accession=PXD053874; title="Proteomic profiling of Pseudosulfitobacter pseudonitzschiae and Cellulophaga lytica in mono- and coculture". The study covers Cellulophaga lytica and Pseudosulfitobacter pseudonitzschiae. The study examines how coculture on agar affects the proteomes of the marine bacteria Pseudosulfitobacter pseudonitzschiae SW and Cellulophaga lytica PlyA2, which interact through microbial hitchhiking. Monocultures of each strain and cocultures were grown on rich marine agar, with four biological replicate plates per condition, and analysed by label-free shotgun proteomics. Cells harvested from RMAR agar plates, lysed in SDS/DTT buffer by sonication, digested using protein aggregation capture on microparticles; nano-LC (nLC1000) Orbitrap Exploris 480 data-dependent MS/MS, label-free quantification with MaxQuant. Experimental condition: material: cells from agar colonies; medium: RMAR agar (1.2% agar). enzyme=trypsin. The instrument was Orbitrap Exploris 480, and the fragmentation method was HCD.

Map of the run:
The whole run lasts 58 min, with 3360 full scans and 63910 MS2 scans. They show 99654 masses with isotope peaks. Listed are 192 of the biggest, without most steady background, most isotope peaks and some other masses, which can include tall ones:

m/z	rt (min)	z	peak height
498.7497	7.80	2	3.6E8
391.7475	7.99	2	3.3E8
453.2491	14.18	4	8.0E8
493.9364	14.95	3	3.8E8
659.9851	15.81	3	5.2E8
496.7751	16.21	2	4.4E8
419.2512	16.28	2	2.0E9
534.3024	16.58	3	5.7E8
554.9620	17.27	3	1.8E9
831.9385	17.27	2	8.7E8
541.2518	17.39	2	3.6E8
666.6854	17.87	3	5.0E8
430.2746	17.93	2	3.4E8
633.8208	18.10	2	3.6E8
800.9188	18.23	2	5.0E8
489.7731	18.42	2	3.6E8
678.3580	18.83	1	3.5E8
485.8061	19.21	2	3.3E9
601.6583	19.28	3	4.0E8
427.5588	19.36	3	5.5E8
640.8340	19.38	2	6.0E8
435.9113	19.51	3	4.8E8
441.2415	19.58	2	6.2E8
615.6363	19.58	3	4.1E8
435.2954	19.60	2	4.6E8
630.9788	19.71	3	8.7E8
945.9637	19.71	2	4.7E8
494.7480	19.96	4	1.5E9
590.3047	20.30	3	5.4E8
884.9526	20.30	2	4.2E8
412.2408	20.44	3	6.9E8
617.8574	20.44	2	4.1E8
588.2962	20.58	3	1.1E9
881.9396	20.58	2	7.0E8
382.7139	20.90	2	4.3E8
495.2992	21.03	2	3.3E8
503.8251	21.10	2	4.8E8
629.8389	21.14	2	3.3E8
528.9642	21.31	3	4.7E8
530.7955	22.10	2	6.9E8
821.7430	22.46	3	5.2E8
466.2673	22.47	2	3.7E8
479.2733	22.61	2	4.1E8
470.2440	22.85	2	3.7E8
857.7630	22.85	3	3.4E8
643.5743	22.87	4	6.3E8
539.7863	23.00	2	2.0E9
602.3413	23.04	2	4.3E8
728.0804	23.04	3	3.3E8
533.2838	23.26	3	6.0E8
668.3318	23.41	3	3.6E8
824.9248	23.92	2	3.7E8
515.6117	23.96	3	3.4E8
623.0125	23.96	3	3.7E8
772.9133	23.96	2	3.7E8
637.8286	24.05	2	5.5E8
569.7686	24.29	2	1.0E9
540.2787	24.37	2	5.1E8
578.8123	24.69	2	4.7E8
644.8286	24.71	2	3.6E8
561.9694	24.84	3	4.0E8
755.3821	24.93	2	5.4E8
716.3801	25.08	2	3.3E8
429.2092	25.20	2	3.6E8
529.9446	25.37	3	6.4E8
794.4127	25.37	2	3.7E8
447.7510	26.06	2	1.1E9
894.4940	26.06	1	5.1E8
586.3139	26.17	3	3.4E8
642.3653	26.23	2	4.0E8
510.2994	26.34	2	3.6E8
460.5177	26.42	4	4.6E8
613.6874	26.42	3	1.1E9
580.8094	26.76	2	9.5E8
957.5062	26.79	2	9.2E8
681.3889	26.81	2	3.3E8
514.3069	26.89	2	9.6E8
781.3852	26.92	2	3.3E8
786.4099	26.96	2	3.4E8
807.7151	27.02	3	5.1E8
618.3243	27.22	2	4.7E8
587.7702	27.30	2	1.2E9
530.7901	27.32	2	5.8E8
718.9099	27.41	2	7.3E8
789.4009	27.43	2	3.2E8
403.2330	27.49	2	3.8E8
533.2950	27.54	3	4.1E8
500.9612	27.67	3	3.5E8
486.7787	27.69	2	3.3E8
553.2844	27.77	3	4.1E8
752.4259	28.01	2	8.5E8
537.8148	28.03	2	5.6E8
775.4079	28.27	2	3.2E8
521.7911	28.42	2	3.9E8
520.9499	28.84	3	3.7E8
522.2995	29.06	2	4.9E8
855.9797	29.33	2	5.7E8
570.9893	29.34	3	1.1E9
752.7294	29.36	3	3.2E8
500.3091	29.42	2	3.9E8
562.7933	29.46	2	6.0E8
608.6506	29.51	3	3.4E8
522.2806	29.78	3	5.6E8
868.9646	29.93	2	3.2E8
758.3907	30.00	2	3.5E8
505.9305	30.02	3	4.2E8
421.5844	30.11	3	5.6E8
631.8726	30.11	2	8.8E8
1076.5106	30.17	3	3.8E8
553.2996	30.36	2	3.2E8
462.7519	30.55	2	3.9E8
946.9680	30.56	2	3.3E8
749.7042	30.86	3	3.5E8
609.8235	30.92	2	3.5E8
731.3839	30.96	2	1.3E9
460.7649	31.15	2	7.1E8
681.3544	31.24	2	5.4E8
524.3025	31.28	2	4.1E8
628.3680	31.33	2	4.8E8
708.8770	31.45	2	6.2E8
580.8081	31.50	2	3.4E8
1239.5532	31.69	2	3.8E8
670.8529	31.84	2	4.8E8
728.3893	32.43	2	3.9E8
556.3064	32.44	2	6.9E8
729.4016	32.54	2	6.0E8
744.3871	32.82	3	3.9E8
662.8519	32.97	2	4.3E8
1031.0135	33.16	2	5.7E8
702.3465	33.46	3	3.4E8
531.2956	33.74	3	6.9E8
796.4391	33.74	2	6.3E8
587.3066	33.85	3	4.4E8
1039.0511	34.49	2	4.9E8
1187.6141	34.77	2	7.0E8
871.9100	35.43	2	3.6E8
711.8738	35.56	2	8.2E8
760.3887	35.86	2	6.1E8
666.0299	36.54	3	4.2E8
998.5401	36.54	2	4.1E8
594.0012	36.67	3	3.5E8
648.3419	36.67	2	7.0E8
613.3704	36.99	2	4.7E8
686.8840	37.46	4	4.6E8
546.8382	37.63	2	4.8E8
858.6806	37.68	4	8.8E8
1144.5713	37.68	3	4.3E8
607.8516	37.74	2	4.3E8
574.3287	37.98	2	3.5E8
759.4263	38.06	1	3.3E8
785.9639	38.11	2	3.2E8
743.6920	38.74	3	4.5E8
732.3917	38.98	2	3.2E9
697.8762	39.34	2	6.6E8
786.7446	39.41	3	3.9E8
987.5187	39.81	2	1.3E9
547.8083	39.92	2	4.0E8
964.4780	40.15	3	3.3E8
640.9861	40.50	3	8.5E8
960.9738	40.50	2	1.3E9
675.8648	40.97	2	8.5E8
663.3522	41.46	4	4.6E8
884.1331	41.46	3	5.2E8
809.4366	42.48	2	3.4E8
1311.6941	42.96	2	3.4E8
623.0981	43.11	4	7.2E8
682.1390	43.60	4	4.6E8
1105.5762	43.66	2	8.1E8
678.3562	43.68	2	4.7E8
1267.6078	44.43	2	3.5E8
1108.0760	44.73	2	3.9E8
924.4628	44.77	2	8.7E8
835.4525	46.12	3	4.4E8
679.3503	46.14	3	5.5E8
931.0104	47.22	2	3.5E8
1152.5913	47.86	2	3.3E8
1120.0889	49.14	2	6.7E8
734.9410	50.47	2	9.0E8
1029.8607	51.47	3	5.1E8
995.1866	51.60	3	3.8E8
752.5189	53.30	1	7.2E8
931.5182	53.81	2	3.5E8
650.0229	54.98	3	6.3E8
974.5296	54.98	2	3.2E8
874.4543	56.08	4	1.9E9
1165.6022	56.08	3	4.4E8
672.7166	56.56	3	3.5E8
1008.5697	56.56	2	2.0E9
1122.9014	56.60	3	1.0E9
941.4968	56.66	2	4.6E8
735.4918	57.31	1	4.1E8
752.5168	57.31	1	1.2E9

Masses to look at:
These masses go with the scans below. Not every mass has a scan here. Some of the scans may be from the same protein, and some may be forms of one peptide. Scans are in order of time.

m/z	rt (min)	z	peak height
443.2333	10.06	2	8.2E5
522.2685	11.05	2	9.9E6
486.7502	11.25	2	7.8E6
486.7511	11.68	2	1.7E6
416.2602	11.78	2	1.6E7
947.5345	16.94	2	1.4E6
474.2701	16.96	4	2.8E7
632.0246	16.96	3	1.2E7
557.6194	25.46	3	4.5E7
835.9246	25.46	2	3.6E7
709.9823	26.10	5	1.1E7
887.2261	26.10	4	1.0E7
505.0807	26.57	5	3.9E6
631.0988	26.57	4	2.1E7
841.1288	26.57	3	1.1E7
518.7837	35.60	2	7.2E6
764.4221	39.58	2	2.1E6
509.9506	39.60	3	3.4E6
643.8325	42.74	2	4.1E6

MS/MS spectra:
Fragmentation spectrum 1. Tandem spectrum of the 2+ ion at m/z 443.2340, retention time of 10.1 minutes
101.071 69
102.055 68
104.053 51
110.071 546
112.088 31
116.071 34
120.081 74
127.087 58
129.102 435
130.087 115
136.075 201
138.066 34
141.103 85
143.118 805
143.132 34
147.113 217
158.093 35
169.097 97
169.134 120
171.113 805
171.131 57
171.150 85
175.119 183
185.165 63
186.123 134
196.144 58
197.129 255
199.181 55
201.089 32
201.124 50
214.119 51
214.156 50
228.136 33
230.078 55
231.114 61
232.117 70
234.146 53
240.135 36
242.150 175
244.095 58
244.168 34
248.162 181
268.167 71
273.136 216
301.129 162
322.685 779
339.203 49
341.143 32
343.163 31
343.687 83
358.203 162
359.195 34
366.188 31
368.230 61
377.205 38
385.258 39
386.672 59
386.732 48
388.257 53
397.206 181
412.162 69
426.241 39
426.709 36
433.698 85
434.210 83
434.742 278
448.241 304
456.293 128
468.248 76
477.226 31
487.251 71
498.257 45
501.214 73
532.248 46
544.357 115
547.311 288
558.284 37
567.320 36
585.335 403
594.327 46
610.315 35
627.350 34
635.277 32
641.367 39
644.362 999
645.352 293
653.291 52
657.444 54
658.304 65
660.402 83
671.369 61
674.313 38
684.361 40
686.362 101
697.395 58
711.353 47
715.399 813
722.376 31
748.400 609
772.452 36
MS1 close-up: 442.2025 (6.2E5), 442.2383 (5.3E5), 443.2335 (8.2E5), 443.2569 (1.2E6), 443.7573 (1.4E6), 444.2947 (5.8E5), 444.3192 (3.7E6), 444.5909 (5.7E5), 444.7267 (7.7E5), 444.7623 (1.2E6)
First choice: HYEAPIR (98%)
Assignments: imm(E) (102.055) | imm(H) (110.071) | imm(R-NH3) (112.088) | imm(Y) (136.075) | y(1)-NH3 (158.093) | y(1) (175.119) | a(2) (273.136) | b(2) (301.129) | y(6)-NH3^2 (366.188) | y(3)-NH3 (368.230) | y(3) (385.258) | b(3)-H2O (412.162) | y(4) (456.293) | b(4) (501.214) | y(5)-H2O (567.320) | y(5) (585.335) | b(6) (711.353) | y(6) (748.400)

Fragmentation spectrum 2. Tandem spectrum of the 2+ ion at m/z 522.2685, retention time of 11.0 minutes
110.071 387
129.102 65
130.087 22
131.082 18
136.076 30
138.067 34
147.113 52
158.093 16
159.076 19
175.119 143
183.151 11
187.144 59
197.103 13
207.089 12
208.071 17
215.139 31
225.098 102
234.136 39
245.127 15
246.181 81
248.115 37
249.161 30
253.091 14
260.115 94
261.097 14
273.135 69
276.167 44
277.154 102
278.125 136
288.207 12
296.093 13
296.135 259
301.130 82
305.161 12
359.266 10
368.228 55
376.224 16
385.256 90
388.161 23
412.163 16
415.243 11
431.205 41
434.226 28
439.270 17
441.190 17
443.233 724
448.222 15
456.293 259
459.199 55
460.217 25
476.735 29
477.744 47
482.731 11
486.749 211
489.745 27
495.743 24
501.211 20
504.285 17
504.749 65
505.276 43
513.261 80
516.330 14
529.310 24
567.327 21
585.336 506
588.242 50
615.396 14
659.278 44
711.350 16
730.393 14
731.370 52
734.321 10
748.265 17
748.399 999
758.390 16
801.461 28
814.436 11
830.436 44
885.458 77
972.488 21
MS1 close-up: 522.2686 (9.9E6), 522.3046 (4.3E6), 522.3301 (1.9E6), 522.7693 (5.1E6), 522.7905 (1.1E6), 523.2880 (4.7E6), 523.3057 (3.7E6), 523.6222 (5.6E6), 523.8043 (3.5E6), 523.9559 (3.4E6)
Relative to scan 1, this peptide measures about 158.07 Da heavier. Recurring here: scan 1's y(1), y(3), y(4), y(5) and y(6). Shifted by that mass: scan 1's b(2) to 459.199 (b(4) here), b(4) to 659.278 (b(6) here).
First choice: ASHYEAPIR (99%)
Assignments: imm(H) (110.071) | a(2) (131.082) | imm(Y) (136.076) | y(1)-NH3 (158.093) | b(2) (159.076) | y(1) (175.119) | internal SH-CO (197.103) | internal SH-H2O (207.089) | internal SH (225.098) | internal HY-CO (273.135) | b(3)-H2O (278.125) | y(2) (288.207) | b(3) (296.135) | internal HY (301.130) | y(3)-NH3 (368.228) | y(3) (385.256) | internal SHY (388.161) | a(4) (431.205) | y(7)-H2O^2 (434.226) | y(4)-NH3 (439.270) | b(4)-H2O (441.190) | y(7)^2 (443.233) | y(4) (456.293) | b(4) (459.199) | y(8)-H2O^2 (477.744) | y(8)^2 (486.749) | internal HYEA (501.211) | parent-H2O^2 (513.261) | y(5)-H2O (567.327) | y(5) (585.336) | b(5) (588.242) | b(6) (659.278) | y(6)-H2O (730.393) | y(6)-NH3 (731.370) | y(6) (748.399) | y(7) (885.458) | y(8) (972.488)

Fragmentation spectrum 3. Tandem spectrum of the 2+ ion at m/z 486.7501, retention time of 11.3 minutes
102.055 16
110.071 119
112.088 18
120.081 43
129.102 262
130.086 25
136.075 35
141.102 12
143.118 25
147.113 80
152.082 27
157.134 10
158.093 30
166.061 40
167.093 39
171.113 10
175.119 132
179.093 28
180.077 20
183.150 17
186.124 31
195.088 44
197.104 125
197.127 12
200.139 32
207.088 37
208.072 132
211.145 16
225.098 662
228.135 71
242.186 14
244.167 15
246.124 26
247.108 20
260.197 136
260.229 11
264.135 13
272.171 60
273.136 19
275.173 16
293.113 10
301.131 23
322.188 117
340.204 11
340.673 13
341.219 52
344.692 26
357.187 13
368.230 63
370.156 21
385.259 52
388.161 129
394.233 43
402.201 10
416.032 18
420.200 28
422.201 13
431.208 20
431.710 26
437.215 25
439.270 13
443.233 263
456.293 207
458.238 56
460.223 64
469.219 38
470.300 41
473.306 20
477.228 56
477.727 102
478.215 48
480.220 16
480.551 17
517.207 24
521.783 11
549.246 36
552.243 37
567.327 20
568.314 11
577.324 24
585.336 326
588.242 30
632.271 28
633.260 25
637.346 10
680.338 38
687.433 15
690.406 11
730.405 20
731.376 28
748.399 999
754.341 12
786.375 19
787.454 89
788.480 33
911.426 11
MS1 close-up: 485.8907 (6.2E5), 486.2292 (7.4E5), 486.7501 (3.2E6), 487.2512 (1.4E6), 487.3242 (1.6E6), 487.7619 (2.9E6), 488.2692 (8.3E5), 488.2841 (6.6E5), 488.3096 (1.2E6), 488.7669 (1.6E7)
Against scan 2, this peptide measures about 71.04 Da lighter. Recurring here: scan 2's y(1), y(3), y(4), y(5), y(6) and y(7)^2. Moved by the same mass: scan 2's b(3) to 225.098 (b(2) here), b(4) to 388.161 (b(3) here), b(5) to 517.207 (b(4) here), b(6) to 588.242 (b(5) here).
First choice: SHYEAPIR (99%)
Assignments: imm(E) (102.055) | imm(H) (110.071) | imm(R-NH3) (112.088) | imm(Y) (136.075) | y(1)-NH3 (158.093) | y(1) (175.119) | internal PI-CO (183.150) | a(2) (197.104) | b(2)-H2O (207.088) | internal PI (211.145) | b(2) (225.098) | internal HY-CO (273.136) | internal YE (293.113) | internal HY (301.131) | y(3)-NH3 (368.230) | y(3) (385.259) | b(3) (388.161) | y(4)-NH3 (439.270) | y(7)^2 (443.233) | y(4) (456.293) | b(4) (517.207) | y(5)-H2O (567.327) | y(5)-NH3 (568.314) | y(5) (585.336) | b(5) (588.242) | y(6)-NH3 (731.376) | y(6) (748.399)

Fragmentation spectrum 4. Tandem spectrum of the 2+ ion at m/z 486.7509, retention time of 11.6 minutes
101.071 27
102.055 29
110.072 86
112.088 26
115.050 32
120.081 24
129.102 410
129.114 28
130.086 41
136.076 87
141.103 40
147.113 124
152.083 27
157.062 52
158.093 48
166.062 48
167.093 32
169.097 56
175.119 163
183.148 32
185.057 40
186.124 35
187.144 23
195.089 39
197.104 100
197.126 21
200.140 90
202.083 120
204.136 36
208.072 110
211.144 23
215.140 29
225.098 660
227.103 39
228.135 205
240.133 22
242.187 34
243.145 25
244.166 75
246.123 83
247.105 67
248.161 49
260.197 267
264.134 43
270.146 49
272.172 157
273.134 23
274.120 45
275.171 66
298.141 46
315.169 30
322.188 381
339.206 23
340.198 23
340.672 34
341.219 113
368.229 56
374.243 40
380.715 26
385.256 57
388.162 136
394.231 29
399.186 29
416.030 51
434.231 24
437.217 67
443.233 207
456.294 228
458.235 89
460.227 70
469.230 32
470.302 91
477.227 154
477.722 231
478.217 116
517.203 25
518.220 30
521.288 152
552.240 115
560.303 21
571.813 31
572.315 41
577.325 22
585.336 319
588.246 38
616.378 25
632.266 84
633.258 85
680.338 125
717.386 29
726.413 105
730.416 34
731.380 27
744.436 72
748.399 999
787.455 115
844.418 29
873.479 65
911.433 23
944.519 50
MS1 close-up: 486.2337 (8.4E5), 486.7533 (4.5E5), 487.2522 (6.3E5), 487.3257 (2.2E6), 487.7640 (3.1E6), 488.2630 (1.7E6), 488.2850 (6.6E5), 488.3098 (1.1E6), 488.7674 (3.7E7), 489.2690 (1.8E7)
The same precursor as scan 3 and at about the same time. The peaks in common include scan 3's b(4), b(5), y(1), y(3), y(4), y(5), y(6) and y(7)^2.
First choice: SHYEAPIR (99%)
Assignments: imm(E) (102.055) | imm(H) (110.072) | imm(R-NH3) (112.088) | imm(R) (129.114) | imm(Y) (136.076) | y(1)-NH3 (158.093) | y(1) (175.119) | a(2) (197.104) | b(2) (225.098) | internal EAP (298.141) | y(3)-NH3 (368.229) | y(3) (385.256) | b(3) (388.162) | y(7)-H2O^2 (434.231) | y(7)^2 (443.233) | y(4) (456.294) | b(4) (517.203) | y(5) (585.336) | b(5) (588.246) | y(6)-NH3 (731.380) | y(6) (748.399)

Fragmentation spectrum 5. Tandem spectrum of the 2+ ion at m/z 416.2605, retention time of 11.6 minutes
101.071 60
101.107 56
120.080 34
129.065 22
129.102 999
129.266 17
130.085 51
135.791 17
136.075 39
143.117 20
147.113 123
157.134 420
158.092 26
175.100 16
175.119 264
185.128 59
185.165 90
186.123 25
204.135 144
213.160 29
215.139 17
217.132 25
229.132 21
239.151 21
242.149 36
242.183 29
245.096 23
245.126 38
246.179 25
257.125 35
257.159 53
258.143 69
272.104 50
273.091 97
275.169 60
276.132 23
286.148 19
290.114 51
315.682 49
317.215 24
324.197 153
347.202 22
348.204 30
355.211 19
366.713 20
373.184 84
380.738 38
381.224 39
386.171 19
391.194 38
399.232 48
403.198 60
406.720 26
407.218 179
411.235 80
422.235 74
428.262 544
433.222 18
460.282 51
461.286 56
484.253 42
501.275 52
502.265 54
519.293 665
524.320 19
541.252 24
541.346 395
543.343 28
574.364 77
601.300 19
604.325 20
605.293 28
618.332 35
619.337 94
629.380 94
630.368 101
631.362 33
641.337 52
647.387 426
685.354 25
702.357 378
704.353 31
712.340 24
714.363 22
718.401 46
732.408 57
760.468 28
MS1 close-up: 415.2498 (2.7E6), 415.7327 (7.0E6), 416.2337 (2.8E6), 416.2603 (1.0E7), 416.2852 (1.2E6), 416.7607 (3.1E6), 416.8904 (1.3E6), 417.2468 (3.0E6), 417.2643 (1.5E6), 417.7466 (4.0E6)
First choice: AIKPFQK (98%)
Assignments: imm(Q) (101.071) | imm(K) (101.107) | imm(F) (120.080) | y(1)-H2O (129.102) | y(1)-NH3 (130.085) | y(1) (147.113) | a(2) (157.134) | b(2) (185.128) | y(2)-H2O (257.159) | y(2)-NH3 (258.143) | y(2) (275.169) | y(5)-NH3^2 (315.682) | y(5)^2 (324.197) | internal PFQ (373.184) | y(6)^2 (380.738) | y(3) (422.235) | y(4)-NH3 (502.265) | y(4) (519.293) | y(5) (647.387) | y(6) (760.468)

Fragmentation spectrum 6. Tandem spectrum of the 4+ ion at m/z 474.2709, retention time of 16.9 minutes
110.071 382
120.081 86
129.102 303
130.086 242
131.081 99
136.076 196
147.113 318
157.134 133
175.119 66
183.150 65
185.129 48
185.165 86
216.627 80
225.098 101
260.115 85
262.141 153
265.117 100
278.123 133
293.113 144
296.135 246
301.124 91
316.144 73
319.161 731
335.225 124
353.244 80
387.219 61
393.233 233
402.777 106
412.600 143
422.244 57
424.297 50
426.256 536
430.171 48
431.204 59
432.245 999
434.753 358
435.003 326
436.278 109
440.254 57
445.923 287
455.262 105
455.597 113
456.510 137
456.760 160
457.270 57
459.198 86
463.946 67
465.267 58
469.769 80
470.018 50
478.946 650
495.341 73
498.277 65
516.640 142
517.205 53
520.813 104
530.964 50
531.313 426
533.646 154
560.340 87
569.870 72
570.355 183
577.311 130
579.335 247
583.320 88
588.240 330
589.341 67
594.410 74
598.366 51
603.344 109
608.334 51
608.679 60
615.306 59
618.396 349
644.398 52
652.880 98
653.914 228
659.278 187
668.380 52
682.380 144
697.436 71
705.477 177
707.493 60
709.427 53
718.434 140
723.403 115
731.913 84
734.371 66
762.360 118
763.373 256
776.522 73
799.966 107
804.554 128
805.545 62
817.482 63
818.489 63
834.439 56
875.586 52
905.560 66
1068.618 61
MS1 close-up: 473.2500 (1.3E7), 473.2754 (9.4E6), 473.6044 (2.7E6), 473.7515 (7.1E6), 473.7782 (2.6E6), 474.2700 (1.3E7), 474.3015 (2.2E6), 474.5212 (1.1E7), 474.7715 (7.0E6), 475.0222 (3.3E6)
Relative to scan 2, this peptide measures about 850.53 Da heavier. Shared peaks include scan 2's b(3), b(4), b(5) and b(6).
First choice: ASHYEAPIRKPLVIGDK (99%)
Assignments: imm(H) (110.071) | y(1)-H2O (129.102) | y(1)-NH3 (130.086) | a(2) (131.081) | imm(Y) (136.076) | y(1) (147.113) | y(4)^2 (216.627) | internal SH (225.098) | y(2) (262.141) | internal YE-CO (265.117) | b(3)-H2O (278.123) | internal YE (293.113) | b(3) (296.135) | y(3) (319.161) | y(11)^3 (412.600) | internal HYE (430.171) | a(4) (431.204) | y(4) (432.245) | y(15)^4 (434.753) | y(15)^4 isotope (435.003) | y(12)^3 (436.278) | y(16)^4 (456.510) | y(16)^4 isotope (456.760) | b(4) (459.198) | parent-H2O^4 (469.769) | parent-H2O^4 isotope (470.018) | internal PIRK (495.341) | internal SHYE (517.205) | y(5) (531.313) | y(14)^3 (533.646) | y(10)^2 (569.870) | b(10)^2 (577.311) | y(15)^3 (579.335) | b(16)^3 (583.320) | b(5) (588.240) | y(11)^2 (618.396) | y(6) (644.398) | y(12)^2 (653.914) | b(6) (659.278) | b(12)^2 (682.380) | internal PIRKPL (705.477) | y(13)-H2O^2 (709.427) | y(13)^2 (718.434) | b(13)-NH3^2 (723.403) | b(13)^2 (731.913) | y(14)^2 (799.966)

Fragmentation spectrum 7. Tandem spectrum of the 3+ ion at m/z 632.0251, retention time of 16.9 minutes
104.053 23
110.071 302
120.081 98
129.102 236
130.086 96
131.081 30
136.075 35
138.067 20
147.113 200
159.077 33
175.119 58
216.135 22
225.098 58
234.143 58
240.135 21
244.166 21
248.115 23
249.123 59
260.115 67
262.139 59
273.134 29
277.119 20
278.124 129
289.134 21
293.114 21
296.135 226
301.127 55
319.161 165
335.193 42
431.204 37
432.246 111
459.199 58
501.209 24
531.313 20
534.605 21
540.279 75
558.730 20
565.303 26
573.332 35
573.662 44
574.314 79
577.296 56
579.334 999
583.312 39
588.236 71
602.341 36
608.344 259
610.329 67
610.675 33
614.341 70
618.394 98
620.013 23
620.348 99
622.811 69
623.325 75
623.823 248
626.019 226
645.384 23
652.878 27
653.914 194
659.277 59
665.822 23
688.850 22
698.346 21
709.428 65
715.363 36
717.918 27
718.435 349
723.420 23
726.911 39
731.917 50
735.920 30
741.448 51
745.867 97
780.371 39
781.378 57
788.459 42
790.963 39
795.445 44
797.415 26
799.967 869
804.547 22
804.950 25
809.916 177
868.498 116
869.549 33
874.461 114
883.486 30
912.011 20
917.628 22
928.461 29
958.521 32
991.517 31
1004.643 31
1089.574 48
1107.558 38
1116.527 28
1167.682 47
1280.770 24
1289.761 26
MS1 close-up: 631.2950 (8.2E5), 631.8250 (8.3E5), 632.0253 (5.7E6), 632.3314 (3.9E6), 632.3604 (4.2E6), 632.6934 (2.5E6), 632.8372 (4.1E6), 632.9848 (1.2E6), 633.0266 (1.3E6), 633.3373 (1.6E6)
Same neutral mass as scan 6, at another charge and at about the same time. The peaks in common include that scan's y(3), y(4), y(5), y(11)^2, y(12)^2, y(13)^2, y(14)^2 and y(15)^3.
First choice: ASHYEAPIRKPLVIGDK (99%)
Assignments: imm(H) (110.071) | y(1)-H2O (129.102) | y(1)-NH3 (130.086) | a(2) (131.081) | imm(Y) (136.075) | y(1) (147.113) | b(2) (159.077) | internal SH (225.098) | y(2) (262.139) | internal HY-CO (273.134) | b(3)-H2O (278.124) | internal YE (293.114) | b(3) (296.135) | internal HY (301.127) | y(3) (319.161) | a(4) (431.204) | y(4) (432.246) | b(4) (459.199) | internal HYEA (501.209) | y(5) (531.313) | y(15)^3 (579.334) | b(5) (588.236) | y(16)^3 (608.344) | y(11)^2 (618.394) | parent-H2O^3 (626.019) | y(12)^2 (653.914) | b(6) (659.277) | y(13)-H2O^2 (709.428) | y(13)^2 (718.435) | b(13)^2 (731.917) | y(7) (741.448) | b(14)^2 (788.459) | y(14)-H2O^2 (790.963) | y(14)^2 (799.967) | y(15)^2 (868.498) | y(8) (869.549) | y(16)^2 (912.011)

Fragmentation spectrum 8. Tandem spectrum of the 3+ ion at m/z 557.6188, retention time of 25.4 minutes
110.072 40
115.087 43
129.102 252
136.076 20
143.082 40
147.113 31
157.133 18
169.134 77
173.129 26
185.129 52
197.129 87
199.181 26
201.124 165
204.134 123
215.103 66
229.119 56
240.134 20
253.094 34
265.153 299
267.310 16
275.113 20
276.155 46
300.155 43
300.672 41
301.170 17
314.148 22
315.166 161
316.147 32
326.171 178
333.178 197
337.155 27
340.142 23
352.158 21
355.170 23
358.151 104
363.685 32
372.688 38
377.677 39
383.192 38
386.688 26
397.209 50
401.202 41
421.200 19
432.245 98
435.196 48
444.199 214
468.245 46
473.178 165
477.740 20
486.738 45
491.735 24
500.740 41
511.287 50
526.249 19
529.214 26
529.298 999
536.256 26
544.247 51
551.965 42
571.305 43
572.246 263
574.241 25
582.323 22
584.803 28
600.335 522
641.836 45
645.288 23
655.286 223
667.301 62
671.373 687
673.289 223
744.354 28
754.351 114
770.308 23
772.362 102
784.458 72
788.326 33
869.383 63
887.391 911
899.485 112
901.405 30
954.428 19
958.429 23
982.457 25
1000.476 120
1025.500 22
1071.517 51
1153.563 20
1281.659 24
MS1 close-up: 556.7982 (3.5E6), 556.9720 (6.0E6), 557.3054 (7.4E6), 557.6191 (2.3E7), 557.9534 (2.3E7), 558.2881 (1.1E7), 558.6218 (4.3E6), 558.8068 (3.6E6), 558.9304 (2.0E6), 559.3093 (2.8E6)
First choice: GYHDVTVDIAAPVEGK (99%)
Assignments: imm(H) (110.072) | internal AA-CO (115.087) | y(1)-H2O (129.102) | imm(Y) (136.076) | internal AA (143.082) | y(1) (147.113) | internal IA-CO (157.133) | internal PV-CO (169.134) | internal VT-CO (173.129) | internal IA (185.129) | internal PV (197.129) | internal VT (201.124) | y(2) (204.134) | internal DV (215.103) | internal DI (229.119) | internal AAP (240.134) | internal HD (253.094) | y(5)^2 (265.153) | internal DIA (300.155) | y(6)^2 (300.672) | y(3)-H2O (315.166) | y(3)-NH3 (316.147) | internal PVE (326.171) | y(3) (333.178) | b(6)^2 (337.155) | b(3)-H2O (340.142) | b(3) (358.151) | b(7)-H2O^2 (377.677) | internal PVEG (383.192) | b(7)^2 (386.688) | internal APVE (397.209) | y(4) (432.245) | b(8)-H2O^2 (435.196) | b(8)^2 (444.199) | b(4) (473.178) | b(9)-H2O^2 (491.735) | b(9)^2 (500.740) | y(5)-H2O (511.287) | y(5) (529.298) | b(10)^2 (536.256) | a(5) (544.247) | b(5) (572.246) | y(6)-H2O (582.323) | y(6) (600.335) | b(6)-H2O (655.286) | y(7) (671.373) | b(6) (673.289) | b(7)-H2O (754.351) | b(7) (772.362) | y(8) (784.458) | b(8)-H2O (869.383) | b(8) (887.391) | y(9) (899.485) | b(9)-H2O (982.457) | b(9) (1000.476) | b(10) (1071.517)

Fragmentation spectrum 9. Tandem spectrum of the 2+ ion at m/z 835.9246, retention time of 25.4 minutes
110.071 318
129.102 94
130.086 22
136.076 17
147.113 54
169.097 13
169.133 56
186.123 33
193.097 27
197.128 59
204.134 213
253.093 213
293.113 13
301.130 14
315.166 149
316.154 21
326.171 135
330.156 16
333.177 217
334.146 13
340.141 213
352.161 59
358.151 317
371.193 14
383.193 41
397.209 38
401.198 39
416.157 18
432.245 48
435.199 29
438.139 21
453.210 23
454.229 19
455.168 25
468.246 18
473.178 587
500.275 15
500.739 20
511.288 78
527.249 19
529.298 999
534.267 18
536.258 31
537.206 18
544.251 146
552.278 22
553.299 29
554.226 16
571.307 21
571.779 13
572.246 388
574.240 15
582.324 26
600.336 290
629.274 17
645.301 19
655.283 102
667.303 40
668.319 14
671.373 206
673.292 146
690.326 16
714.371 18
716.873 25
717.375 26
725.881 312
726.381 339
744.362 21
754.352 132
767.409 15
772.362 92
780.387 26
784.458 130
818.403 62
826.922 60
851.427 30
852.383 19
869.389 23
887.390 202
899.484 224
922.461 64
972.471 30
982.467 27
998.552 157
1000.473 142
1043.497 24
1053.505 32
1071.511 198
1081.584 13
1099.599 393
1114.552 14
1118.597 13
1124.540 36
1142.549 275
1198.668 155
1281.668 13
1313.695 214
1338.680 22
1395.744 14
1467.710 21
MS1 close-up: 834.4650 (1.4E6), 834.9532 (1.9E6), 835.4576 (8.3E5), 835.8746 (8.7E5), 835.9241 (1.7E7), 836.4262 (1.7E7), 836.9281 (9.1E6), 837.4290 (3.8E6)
The same neutral mass as scan 8, at another charge and at about the same time. Shared peaks include scan 8's y(2), y(3), y(4), y(5), y(6), y(7), y(8) and y(9).
First choice: GYHDVTVDIAAPVEGK (99%)
Assignments: imm(H) (110.071) | y(1)-H2O (129.102) | y(1)-NH3 (130.086) | imm(Y) (136.076) | y(1) (147.113) | internal AP (169.097) | internal PV-CO (169.133) | y(2)-H2O (186.123) | a(2) (193.097) | internal PV (197.128) | y(2) (204.134) | internal HD (253.093) | internal YH (301.130) | y(3)-H2O (315.166) | y(3)-NH3 (316.154) | internal PVE (326.171) | a(3) (330.156) | y(3) (333.177) | b(3)-H2O (340.141) | internal HDV (352.161) | b(3) (358.151) | internal DIAA (371.193) | internal PVEG (383.193) | internal APVE (397.209) | internal YHD (416.157) | y(4) (432.245) | internal HDVT (453.210) | b(4)-H2O (455.168) | b(4) (473.178) | b(9)^2 (500.739) | y(5)-H2O (511.288) | b(10)-H2O^2 (527.249) | y(5) (529.298) | b(10)^2 (536.258) | a(5) (544.251) | b(11)^2 (571.779) | b(5) (572.246) | y(6)-H2O (582.324) | y(6) (600.336) | a(6) (645.301) | b(6)-H2O (655.283) | y(7) (671.373) | b(6) (673.292) | y(14)-H2O^2 (716.873) | y(14)-NH3^2 (717.375) | y(14)^2 (725.881) | y(14)^2 isotope (726.381) | b(7)-H2O (754.352) | b(7) (772.362) | y(8) (784.458) | parent-H2O^2 (826.922) | b(8) (887.390) | y(9) (899.484) | b(9)-H2O (982.467) | y(10) (998.552) | b(9) (1000.473) | b(10)-H2O (1053.505) | b(10) (1071.511) | y(11)-H2O (1081.584) | y(11) (1099.599) | a(11) (1114.552) | b(11)-H2O (1124.540) | b(11) (1142.549) | y(12) (1198.668) | y(13) (1313.695) | b(13) (1338.680) | b(14) (1467.710)

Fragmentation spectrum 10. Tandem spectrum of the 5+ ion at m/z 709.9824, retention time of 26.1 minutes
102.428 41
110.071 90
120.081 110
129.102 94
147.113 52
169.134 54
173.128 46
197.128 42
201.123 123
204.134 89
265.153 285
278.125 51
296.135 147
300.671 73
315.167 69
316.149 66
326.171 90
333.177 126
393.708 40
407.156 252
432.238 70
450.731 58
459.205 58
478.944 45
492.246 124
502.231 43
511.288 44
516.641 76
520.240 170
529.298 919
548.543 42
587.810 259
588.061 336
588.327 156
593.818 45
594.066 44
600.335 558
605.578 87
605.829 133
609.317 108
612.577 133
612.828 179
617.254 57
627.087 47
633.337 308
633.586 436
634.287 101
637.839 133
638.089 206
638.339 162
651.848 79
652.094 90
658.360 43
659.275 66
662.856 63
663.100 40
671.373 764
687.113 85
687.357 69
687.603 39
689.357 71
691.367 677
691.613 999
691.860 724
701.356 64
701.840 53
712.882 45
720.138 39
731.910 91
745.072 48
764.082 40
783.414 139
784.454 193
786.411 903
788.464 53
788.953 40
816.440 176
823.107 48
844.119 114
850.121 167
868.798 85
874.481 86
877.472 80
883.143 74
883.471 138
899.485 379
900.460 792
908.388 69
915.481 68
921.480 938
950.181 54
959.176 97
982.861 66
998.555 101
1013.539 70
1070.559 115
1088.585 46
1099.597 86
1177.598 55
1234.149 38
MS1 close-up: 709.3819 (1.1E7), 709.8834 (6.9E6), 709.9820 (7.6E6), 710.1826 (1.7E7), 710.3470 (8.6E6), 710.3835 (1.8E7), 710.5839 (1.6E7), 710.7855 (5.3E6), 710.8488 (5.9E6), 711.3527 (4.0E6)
Against scan 6, this peptide measures about 1651.82 Da heavier. Shared peaks include that scan's b(3), b(4), b(6), b(13)^2 and y(1).
First choice: ASHYEAPIRKPLVIGDKGYHDVTVDIAAPVEGK (99%)
Assignments: imm(H) (110.071) | y(1)-H2O (129.102) | y(1) (147.113) | y(2) (204.134) | y(5)^2 (265.153) | b(3)-H2O (278.125) | b(3) (296.135) | y(6)^2 (300.671) | y(3)-H2O (315.167) | y(3)-NH3 (316.149) | internal PVE (326.171) | y(3) (333.177) | y(4) (432.238) | b(4) (459.205) | y(5)-H2O (511.288) | y(5) (529.298) | y(6) (600.335) | b(6) (659.275) | y(7) (671.373) | b(13)^2 (731.910) | b(20)^3 (745.072) | b(21)^3 (783.414) | y(8) (784.454) | b(14)^2 (788.464) | b(22)^3 (816.440) | b(23)^3 (850.121) | b(16)^2 (874.481) | b(24)^3 (883.143) | b(24)^3 isotope (883.471) | y(9) (899.485) | b(25)^3 (921.480) | b(26)^3 (959.176) | b(27)^3 (982.861) | y(10) (998.555) | y(11) (1099.597)
Likely also present: SDFGINPGSEQIR, 2+, precursor 710.35. Ions: b(4) (407.156) | b(5) (520.240) | b(6) (634.287) | y(6) (689.357) | y(7) (786.411) | y(8) (900.460) | y(9) (1013.539) | y(10) (1070.559)

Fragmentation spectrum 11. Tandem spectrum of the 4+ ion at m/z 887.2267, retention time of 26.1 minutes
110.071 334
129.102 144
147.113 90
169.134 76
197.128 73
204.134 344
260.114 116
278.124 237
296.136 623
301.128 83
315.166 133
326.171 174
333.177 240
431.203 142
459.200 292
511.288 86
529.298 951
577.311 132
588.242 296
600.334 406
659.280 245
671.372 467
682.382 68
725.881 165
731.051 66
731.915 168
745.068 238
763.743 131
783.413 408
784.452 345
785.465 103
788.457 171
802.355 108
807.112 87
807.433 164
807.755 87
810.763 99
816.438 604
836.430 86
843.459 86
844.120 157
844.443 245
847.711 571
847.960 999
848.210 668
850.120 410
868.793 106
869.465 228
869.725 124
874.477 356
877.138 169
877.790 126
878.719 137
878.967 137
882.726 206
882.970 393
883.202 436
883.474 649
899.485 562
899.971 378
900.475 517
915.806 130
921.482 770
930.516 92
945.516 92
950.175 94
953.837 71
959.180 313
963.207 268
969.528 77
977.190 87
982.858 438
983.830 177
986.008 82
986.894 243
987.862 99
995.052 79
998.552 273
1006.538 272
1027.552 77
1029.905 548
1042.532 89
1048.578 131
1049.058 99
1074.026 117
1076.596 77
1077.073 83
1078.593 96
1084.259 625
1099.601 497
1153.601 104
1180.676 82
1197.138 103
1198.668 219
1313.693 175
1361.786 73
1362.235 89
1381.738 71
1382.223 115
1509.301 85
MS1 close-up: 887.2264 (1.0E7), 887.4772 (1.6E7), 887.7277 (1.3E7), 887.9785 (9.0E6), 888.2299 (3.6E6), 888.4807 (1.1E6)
Same neutral mass as scan 10, in a different charge state and at about the same time. The peaks in common include scan 10's y(3), y(5), y(6), y(7), y(8), y(9), y(10) and y(11).
First choice: ASHYEAPIRKPLVIGDKGYHDVTVDIAAPVEGK (99%)
Assignments: imm(H) (110.071) | y(1)-H2O (129.102) | y(1) (147.113) | internal PV-CO (169.134) | internal PV (197.128) | y(2) (204.134) | b(3)-H2O (278.124) | b(3) (296.136) | internal HY (301.128) | y(3)-H2O (315.166) | internal PVE (326.171) | y(3) (333.177) | a(4) (431.203) | b(4) (459.200) | y(5)-H2O (511.288) | y(5) (529.298) | b(10)^2 (577.311) | b(5) (588.242) | y(6) (600.334) | b(6) (659.280) | y(7) (671.372) | b(12)^2 (682.382) | y(14)^2 (725.881) | b(13)^2 (731.915) | b(20)^3 (745.068) | b(21)^3 (783.413) | y(8) (784.452) | b(14)^2 (788.457) | b(22)^3 (816.438) | y(31)^4 (847.711) | y(31)^4 isotope (847.960) | y(31)^4 2nd isotope (848.210) | b(23)^3 (850.120) | y(32)^4 (869.465) | b(16)^2 (874.477) | parent-H2O^4 (882.726) | parent-NH3^4 (882.970) | y(9) (899.485) | y(17)^2 (899.971) | y(17)^2 isotope (900.475) | b(25)^3 (921.482) | b(26)^3 (959.180) | y(27)^3 (963.207) | b(27)^3 (982.858) | y(19)^2 (986.008) | y(28)^3 (986.894) | y(10) (998.552) | b(28)^3 (1006.538) | y(29)^3 (1029.905) | y(20)^2 (1042.532) | b(19)^2 (1048.578) | y(30)^3 (1084.259) | y(11) (1099.601) | b(10) (1153.601) | y(12)-H2O (1180.676) | y(23)^2 (1197.138) | y(12) (1198.668) | y(13) (1313.693) | b(25)^2 (1381.738) | b(28)^2 (1509.301)

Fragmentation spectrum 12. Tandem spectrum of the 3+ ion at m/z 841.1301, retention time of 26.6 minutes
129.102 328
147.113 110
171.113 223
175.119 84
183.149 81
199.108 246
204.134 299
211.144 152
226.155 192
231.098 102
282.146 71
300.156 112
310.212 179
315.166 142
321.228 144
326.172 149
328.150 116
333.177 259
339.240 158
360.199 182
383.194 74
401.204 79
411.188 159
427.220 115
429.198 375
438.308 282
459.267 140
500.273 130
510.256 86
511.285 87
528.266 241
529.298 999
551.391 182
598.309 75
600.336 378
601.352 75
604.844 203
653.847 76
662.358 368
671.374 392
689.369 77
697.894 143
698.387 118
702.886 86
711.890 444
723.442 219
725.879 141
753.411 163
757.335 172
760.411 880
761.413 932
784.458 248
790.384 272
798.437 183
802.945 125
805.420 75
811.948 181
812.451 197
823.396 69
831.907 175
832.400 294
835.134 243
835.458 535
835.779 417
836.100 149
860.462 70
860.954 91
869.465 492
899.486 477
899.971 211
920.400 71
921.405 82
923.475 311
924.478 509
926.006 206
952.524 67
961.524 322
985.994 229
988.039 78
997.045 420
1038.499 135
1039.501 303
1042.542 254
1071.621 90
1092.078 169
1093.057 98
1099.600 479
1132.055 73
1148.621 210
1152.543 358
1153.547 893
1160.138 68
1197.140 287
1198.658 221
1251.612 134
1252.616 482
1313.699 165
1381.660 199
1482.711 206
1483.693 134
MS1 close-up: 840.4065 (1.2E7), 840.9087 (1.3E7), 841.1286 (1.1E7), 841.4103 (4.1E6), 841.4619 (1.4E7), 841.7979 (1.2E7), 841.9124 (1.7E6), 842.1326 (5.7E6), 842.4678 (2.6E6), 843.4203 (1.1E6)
Relative to scan 9, the neutral mass is about 850.53 Da heavier. Shared peaks include that scan's y(5), y(6), y(7), y(8), y(9), y(11), y(13) and y(14)^2. Moved by the same mass, divided by the ion's charge: that scan's b(9)^2 to 926.006 (b(17)^2 here), b(10)^2 to 961.524 (b(18)^2 here), b(11)^2 to 997.045 (b(19)^2 here).
First choice: KPLVIGDKGYHDVTVDIAAPVEGK (99%)
Assignments: y(1)-H2O (129.102) | y(1) (147.113) | internal IG (171.113) | y(2) (204.134) | b(4)-NH3^2 (211.144) | b(2) (226.155) | internal PLV (310.212) | y(3)-H2O (315.166) | b(3)-H2O (321.228) | internal PVE (326.172) | y(3) (333.177) | b(3) (339.240) | internal PVEG (383.194) | b(4) (438.308) | y(5)-H2O (511.285) | y(5) (529.298) | b(5) (551.391) | y(6) (600.336) | b(11)^2 (604.844) | b(12)-NH3^2 (653.847) | b(12)^2 (662.358) | y(7) (671.374) | b(13)-H2O^2 (702.886) | b(13)^2 (711.890) | b(7) (723.442) | y(14)^2 (725.879) | b(14)-H2O^2 (753.411) | y(8) (784.458) | b(15)-H2O^2 (802.945) | b(15)^2 (811.948) | b(15)^2 isotope (812.451) | parent-NH3^3 (835.458) | b(16)-H2O^2 (860.462) | b(16)-NH3^2 (860.954) | b(16)^2 (869.465) | y(9) (899.486) | y(17)^2 (899.971) | b(17)^2 (926.006) | b(18)-H2O^2 (952.524) | b(18)^2 (961.524) | y(19)^2 (985.994) | b(19)-H2O^2 (988.039) | b(19)^2 (997.045) | y(20)^2 (1042.542) | b(10) (1071.621) | y(21)^2 (1092.078) | y(11) (1099.600) | y(22)^2 (1148.621) | y(23)^2 (1197.140) | y(13) (1313.699)
Likely also present: TPTEVNDYPGFVANR, 2+, precursor 840.41. Ions: y(1) (175.119) | b(2) (199.108) | b(3) (300.156) | y(3) (360.199) | b(4) (429.198) | y(4) (459.267) | b(5) (528.266) | b(7) (757.335) | y(7) (760.411) | b(8) (920.400) | y(8) (923.475) | y(9) (1038.499) | y(10) (1152.543) | y(11) (1251.612)

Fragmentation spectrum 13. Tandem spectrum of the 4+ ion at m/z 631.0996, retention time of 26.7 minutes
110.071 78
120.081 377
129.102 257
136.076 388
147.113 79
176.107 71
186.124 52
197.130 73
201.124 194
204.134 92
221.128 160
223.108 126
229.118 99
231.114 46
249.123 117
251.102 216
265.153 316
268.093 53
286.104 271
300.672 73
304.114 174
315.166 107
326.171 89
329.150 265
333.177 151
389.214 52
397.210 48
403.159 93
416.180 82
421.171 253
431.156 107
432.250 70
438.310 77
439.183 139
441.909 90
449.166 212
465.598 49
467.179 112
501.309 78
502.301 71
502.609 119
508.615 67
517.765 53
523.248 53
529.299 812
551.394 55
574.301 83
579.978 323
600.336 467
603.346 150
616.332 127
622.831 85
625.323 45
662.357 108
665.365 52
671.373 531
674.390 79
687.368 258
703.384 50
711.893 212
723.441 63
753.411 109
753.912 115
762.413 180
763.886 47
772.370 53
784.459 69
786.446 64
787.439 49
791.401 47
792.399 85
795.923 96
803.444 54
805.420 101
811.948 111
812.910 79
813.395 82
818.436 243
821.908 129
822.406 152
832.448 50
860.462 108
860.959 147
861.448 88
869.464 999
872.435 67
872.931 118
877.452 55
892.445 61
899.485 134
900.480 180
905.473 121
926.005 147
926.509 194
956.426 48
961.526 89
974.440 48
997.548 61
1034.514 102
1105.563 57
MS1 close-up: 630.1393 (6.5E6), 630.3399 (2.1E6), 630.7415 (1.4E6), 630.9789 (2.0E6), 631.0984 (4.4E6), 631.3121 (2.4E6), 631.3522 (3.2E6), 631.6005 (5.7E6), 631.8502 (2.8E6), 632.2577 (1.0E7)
The same neutral mass as scan 12, in a different charge state and at about the same time. The peaks in common include that scan's y(1), y(2), y(3), y(5), y(6), y(7), y(8) and y(9).
First choice: KPLVIGDKGYHDVTVDIAAPVEGK (99%)
Assignments: imm(H) (110.071) | y(1)-H2O (129.102) | imm(Y) (136.076) | y(1) (147.113) | y(2)-H2O (186.124) | internal PV (197.130) | internal VT (201.124) | y(2) (204.134) | internal DI (229.118) | y(5)^2 (265.153) | y(6)^2 (300.672) | y(3)-H2O (315.166) | internal PVE (326.171) | y(3) (333.177) | internal APVE (397.210) | y(4) (432.250) | b(4) (438.310) | b(12)^3 (441.909) | b(14)^3 (508.615) | y(5) (529.299) | b(5) (551.394) | b(16)^3 (579.978) | y(6) (600.336) | b(12)^2 (662.357) | y(7) (671.373) | b(13)-NH3^2 (703.384) | b(13)^2 (711.893) | b(7) (723.441) | b(14)-H2O^2 (753.411) | b(14)-H2O^2 isotope (753.912) | b(14)^2 (762.413) | y(8) (784.459) | b(15)-NH3^2 (803.444) | b(15)^2 (811.948) | b(16)-H2O^2 (860.462) | b(16)-H2O^2 isotope (860.959) | b(16)^2 (869.464) | y(9) (899.485) | b(17)^2 (926.005) | b(17)^2 isotope (926.509) | b(18)^2 (961.526)
Likely also present: FTVEGHTDSVGSATLNQK, 3+, precursor 630.98. Ions: b(2) (249.123) | y(3) (389.214) | y(4) (502.301) | y(5) (603.346) | y(8) (818.436)

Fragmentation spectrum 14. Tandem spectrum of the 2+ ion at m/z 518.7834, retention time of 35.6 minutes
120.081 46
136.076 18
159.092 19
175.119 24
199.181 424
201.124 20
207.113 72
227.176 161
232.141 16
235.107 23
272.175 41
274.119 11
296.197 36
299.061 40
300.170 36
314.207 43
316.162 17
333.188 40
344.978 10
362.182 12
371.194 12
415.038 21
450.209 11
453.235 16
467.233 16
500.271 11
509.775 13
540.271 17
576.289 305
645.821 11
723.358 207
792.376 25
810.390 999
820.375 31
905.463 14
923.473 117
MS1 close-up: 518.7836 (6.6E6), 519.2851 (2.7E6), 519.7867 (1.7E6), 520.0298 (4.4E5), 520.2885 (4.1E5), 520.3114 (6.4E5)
First choice: LLSFGWTGR (99%)
Assignments: imm(F) (120.081) | imm(W) (159.092) | y(1) (175.119) | a(2) (199.181) | internal LS (201.124) | internal SF-CO (207.113) | b(2) (227.176) | y(2) (232.141) | internal SF (235.107) | b(3)-H2O (296.197) | b(3) (314.207) | y(3)-NH3 (316.162) | y(3) (333.188) | y(6)^2 (362.182) | y(8)-H2O^2 (453.235) | parent-H2O^2 (509.775) | y(5) (576.289) | y(6) (723.358) | y(7)-H2O (792.376) | y(7) (810.390) | y(8)-H2O (905.463) | y(8) (923.473)

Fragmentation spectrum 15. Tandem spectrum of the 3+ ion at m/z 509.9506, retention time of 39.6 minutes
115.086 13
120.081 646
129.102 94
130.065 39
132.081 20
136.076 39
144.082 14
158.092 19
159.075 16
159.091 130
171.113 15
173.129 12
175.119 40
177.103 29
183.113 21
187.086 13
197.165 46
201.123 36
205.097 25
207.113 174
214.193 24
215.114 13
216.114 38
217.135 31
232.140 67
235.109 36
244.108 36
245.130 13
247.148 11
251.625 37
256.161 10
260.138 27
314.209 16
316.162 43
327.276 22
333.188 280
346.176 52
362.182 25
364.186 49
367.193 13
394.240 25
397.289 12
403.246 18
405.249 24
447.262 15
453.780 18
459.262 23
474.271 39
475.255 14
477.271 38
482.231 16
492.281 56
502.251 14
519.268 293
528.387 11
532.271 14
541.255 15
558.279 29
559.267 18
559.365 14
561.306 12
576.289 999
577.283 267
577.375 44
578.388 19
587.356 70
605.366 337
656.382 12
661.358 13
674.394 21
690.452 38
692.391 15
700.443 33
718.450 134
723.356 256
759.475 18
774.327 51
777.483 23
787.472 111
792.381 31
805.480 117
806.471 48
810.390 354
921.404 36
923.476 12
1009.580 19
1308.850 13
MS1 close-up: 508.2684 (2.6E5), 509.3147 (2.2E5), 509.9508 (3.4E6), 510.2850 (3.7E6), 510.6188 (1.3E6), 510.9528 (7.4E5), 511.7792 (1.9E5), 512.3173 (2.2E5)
Compared with scan 14, the neutral mass is about 491.28 Da heavier. The peaks in common include scan 14's y(1), y(2), y(3), y(5), y(6), y(6)^2, y(7) and y(8). Shifted by that mass: scan 14's b(2) to 718.450 (b(6) here), b(3) to 805.480 (b(7) here).
First choice: KIYSLLSFGWTGR (99%)
Assignments: imm(F) (120.081) | imm(Y) (136.076) | y(1)-NH3 (158.092) | internal TG (159.075) | imm(W) (159.091) | internal SL-CO (173.129) | y(1) (175.119) | internal FG-CO (177.103) | internal SL-H2O (183.113) | internal SL (201.123) | internal FG (205.097) | internal SF-CO (207.113) | a(2) (214.193) | y(2)-NH3 (215.114) | internal GW-CO (216.114) | y(2) (232.140) | internal SF (235.109) | internal GW (244.108) | y(4)-NH3^2 (251.625) | y(4)^2 (260.138) | internal SLL (314.209) | y(3)-NH3 (316.162) | y(3) (333.188) | internal IYS-H2O (346.176) | y(6)^2 (362.182) | internal IYS (364.186) | b(7)-H2O^2 (394.240) | b(7)^2 (403.246) | b(3) (405.249) | b(4)-H2O (474.271) | b(4)-NH3 (475.255) | internal IYSL (477.271) | b(4) (492.281) | y(4) (519.268) | y(5)-H2O (558.279) | y(5)-NH3 (559.267) | y(5) (576.289) | a(5) (577.375) | b(5)-H2O (587.356) | b(5) (605.366) | a(6) (690.452) | b(6)-H2O (700.443) | b(6) (718.450) | y(6) (723.356) | a(7) (777.483) | b(7)-H2O (787.472) | y(7)-H2O (792.381) | b(7) (805.480) | y(7) (810.390) | y(8) (923.476) | b(9) (1009.580)

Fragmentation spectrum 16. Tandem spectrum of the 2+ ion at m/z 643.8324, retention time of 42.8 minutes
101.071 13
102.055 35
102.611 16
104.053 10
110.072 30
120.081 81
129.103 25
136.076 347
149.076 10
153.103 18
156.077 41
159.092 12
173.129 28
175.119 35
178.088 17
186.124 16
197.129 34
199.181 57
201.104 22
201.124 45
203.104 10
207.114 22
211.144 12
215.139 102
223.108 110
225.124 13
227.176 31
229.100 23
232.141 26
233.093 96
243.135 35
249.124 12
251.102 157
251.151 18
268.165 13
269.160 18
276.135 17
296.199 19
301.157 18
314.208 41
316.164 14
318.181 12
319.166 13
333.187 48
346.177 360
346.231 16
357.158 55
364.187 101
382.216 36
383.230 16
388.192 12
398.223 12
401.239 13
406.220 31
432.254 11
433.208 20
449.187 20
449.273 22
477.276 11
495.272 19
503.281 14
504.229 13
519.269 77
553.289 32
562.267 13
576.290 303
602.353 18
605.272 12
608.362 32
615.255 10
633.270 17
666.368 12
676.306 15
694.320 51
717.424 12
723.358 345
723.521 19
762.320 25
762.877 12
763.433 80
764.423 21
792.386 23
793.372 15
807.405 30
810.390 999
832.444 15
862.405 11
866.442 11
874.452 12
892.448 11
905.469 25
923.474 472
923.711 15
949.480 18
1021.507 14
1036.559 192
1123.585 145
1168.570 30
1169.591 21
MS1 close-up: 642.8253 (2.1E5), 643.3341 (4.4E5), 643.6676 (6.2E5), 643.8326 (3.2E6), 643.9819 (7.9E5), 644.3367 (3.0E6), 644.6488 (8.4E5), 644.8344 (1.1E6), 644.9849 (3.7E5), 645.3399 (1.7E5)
Against scan 15, the neutral mass is about 241.18 Da lighter. The peaks in common include scan 15's y(1), y(2), y(3), y(4), y(5), y(6), y(7) and y(8). Shifted by that mass: scan 15's b(4) to 251.102 (b(2) here), b(5) to 364.187 (b(3) here), b(6) to 477.276 (b(4) here).
First choice: YSLLSFGWTGR (99%)
Assignments: imm(F) (120.081) | imm(Y) (136.076) | imm(W) (159.092) | internal SL-CO (173.129) | y(1) (175.119) | internal LL-CO (199.181) | internal SL (201.124) | a(2) (223.108) | internal LL (227.176) | y(2) (232.141) | b(2)-H2O (233.093) | b(2) (251.102) | internal SLL-H2O (296.199) | internal SLL (314.208) | y(3)-NH3 (316.164) | y(3) (333.187) | b(3)-H2O (346.177) | b(3) (364.187) | internal SLLS (401.239) | b(4) (477.276) | y(4) (519.269) | y(10)-H2O^2 (553.289) | y(5) (576.290) | y(6) (723.358) | y(7)-H2O (792.386) | y(7)-NH3 (793.372) | y(7) (810.390) | y(8)-H2O (905.469) | y(8) (923.474) | y(9) (1036.559) | y(10) (1123.585)

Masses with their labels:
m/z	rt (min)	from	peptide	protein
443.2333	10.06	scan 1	HYEAPIR	Polysulphide reductase NrfD (F0RCI4)
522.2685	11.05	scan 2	ASHYEAPIR	Polysulphide reductase NrfD (F0RCI4)
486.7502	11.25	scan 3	SHYEAPIR	Polysulphide reductase NrfD (F0RCI4)
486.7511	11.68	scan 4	SHYEAPIR	Polysulphide reductase NrfD (F0RCI4)
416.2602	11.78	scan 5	AIKPFQK	Polysulphide reductase NrfD (F0RCI4)
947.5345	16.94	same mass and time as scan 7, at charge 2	ASHYEAPIRKPLVIGDK	Polysulphide reductase NrfD (F0RCI4)
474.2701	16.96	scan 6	ASHYEAPIRKPLVIGDK	Polysulphide reductase NrfD (F0RCI4)
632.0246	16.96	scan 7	ASHYEAPIRKPLVIGDK	Polysulphide reductase NrfD (F0RCI4)
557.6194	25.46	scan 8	GYHDVTVDIAAPVEGK	Polysulphide reductase NrfD (F0RCI4)
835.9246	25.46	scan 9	GYHDVTVDIAAPVEGK	Polysulphide reductase NrfD (F0RCI4)
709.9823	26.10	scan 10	ASHYEAPIRKPLVIGDKGYHDVTVDIAAPVEGK	Polysulphide reductase NrfD (F0RCI4)
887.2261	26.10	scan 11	ASHYEAPIRKPLVIGDKGYHDVTVDIAAPVEGK	Polysulphide reductase NrfD (F0RCI4)
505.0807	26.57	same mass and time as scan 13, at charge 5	KPLVIGDKGYHDVTVDIAAPVEGK	Polysulphide reductase NrfD (F0RCI4)
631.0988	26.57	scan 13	KPLVIGDKGYHDVTVDIAAPVEGK	Polysulphide reductase NrfD (F0RCI4)
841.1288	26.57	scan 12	KPLVIGDKGYHDVTVDIAAPVEGK	Polysulphide reductase NrfD (F0RCI4)
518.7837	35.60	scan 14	LLSFGWTGR	Polysulphide reductase NrfD (F0RCI4)
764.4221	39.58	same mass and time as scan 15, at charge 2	KIYSLLSFGWTGR	Polysulphide reductase NrfD (F0RCI4)
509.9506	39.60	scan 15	KIYSLLSFGWTGR	Polysulphide reductase NrfD (F0RCI4)
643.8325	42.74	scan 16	YSLLSFGWTGR	Polysulphide reductase NrfD (F0RCI4)

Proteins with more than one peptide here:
- Scans 1, 2, 3, 4, 5, 6, 7, 8, 9, 10, 11, 12, 13, 14, 15 and 16: 11 peptides of Polysulphide reductase NrfD (Celly_1858, F0RCI4). These scans cover residues 2-34 and 194-213 of its 579 residues.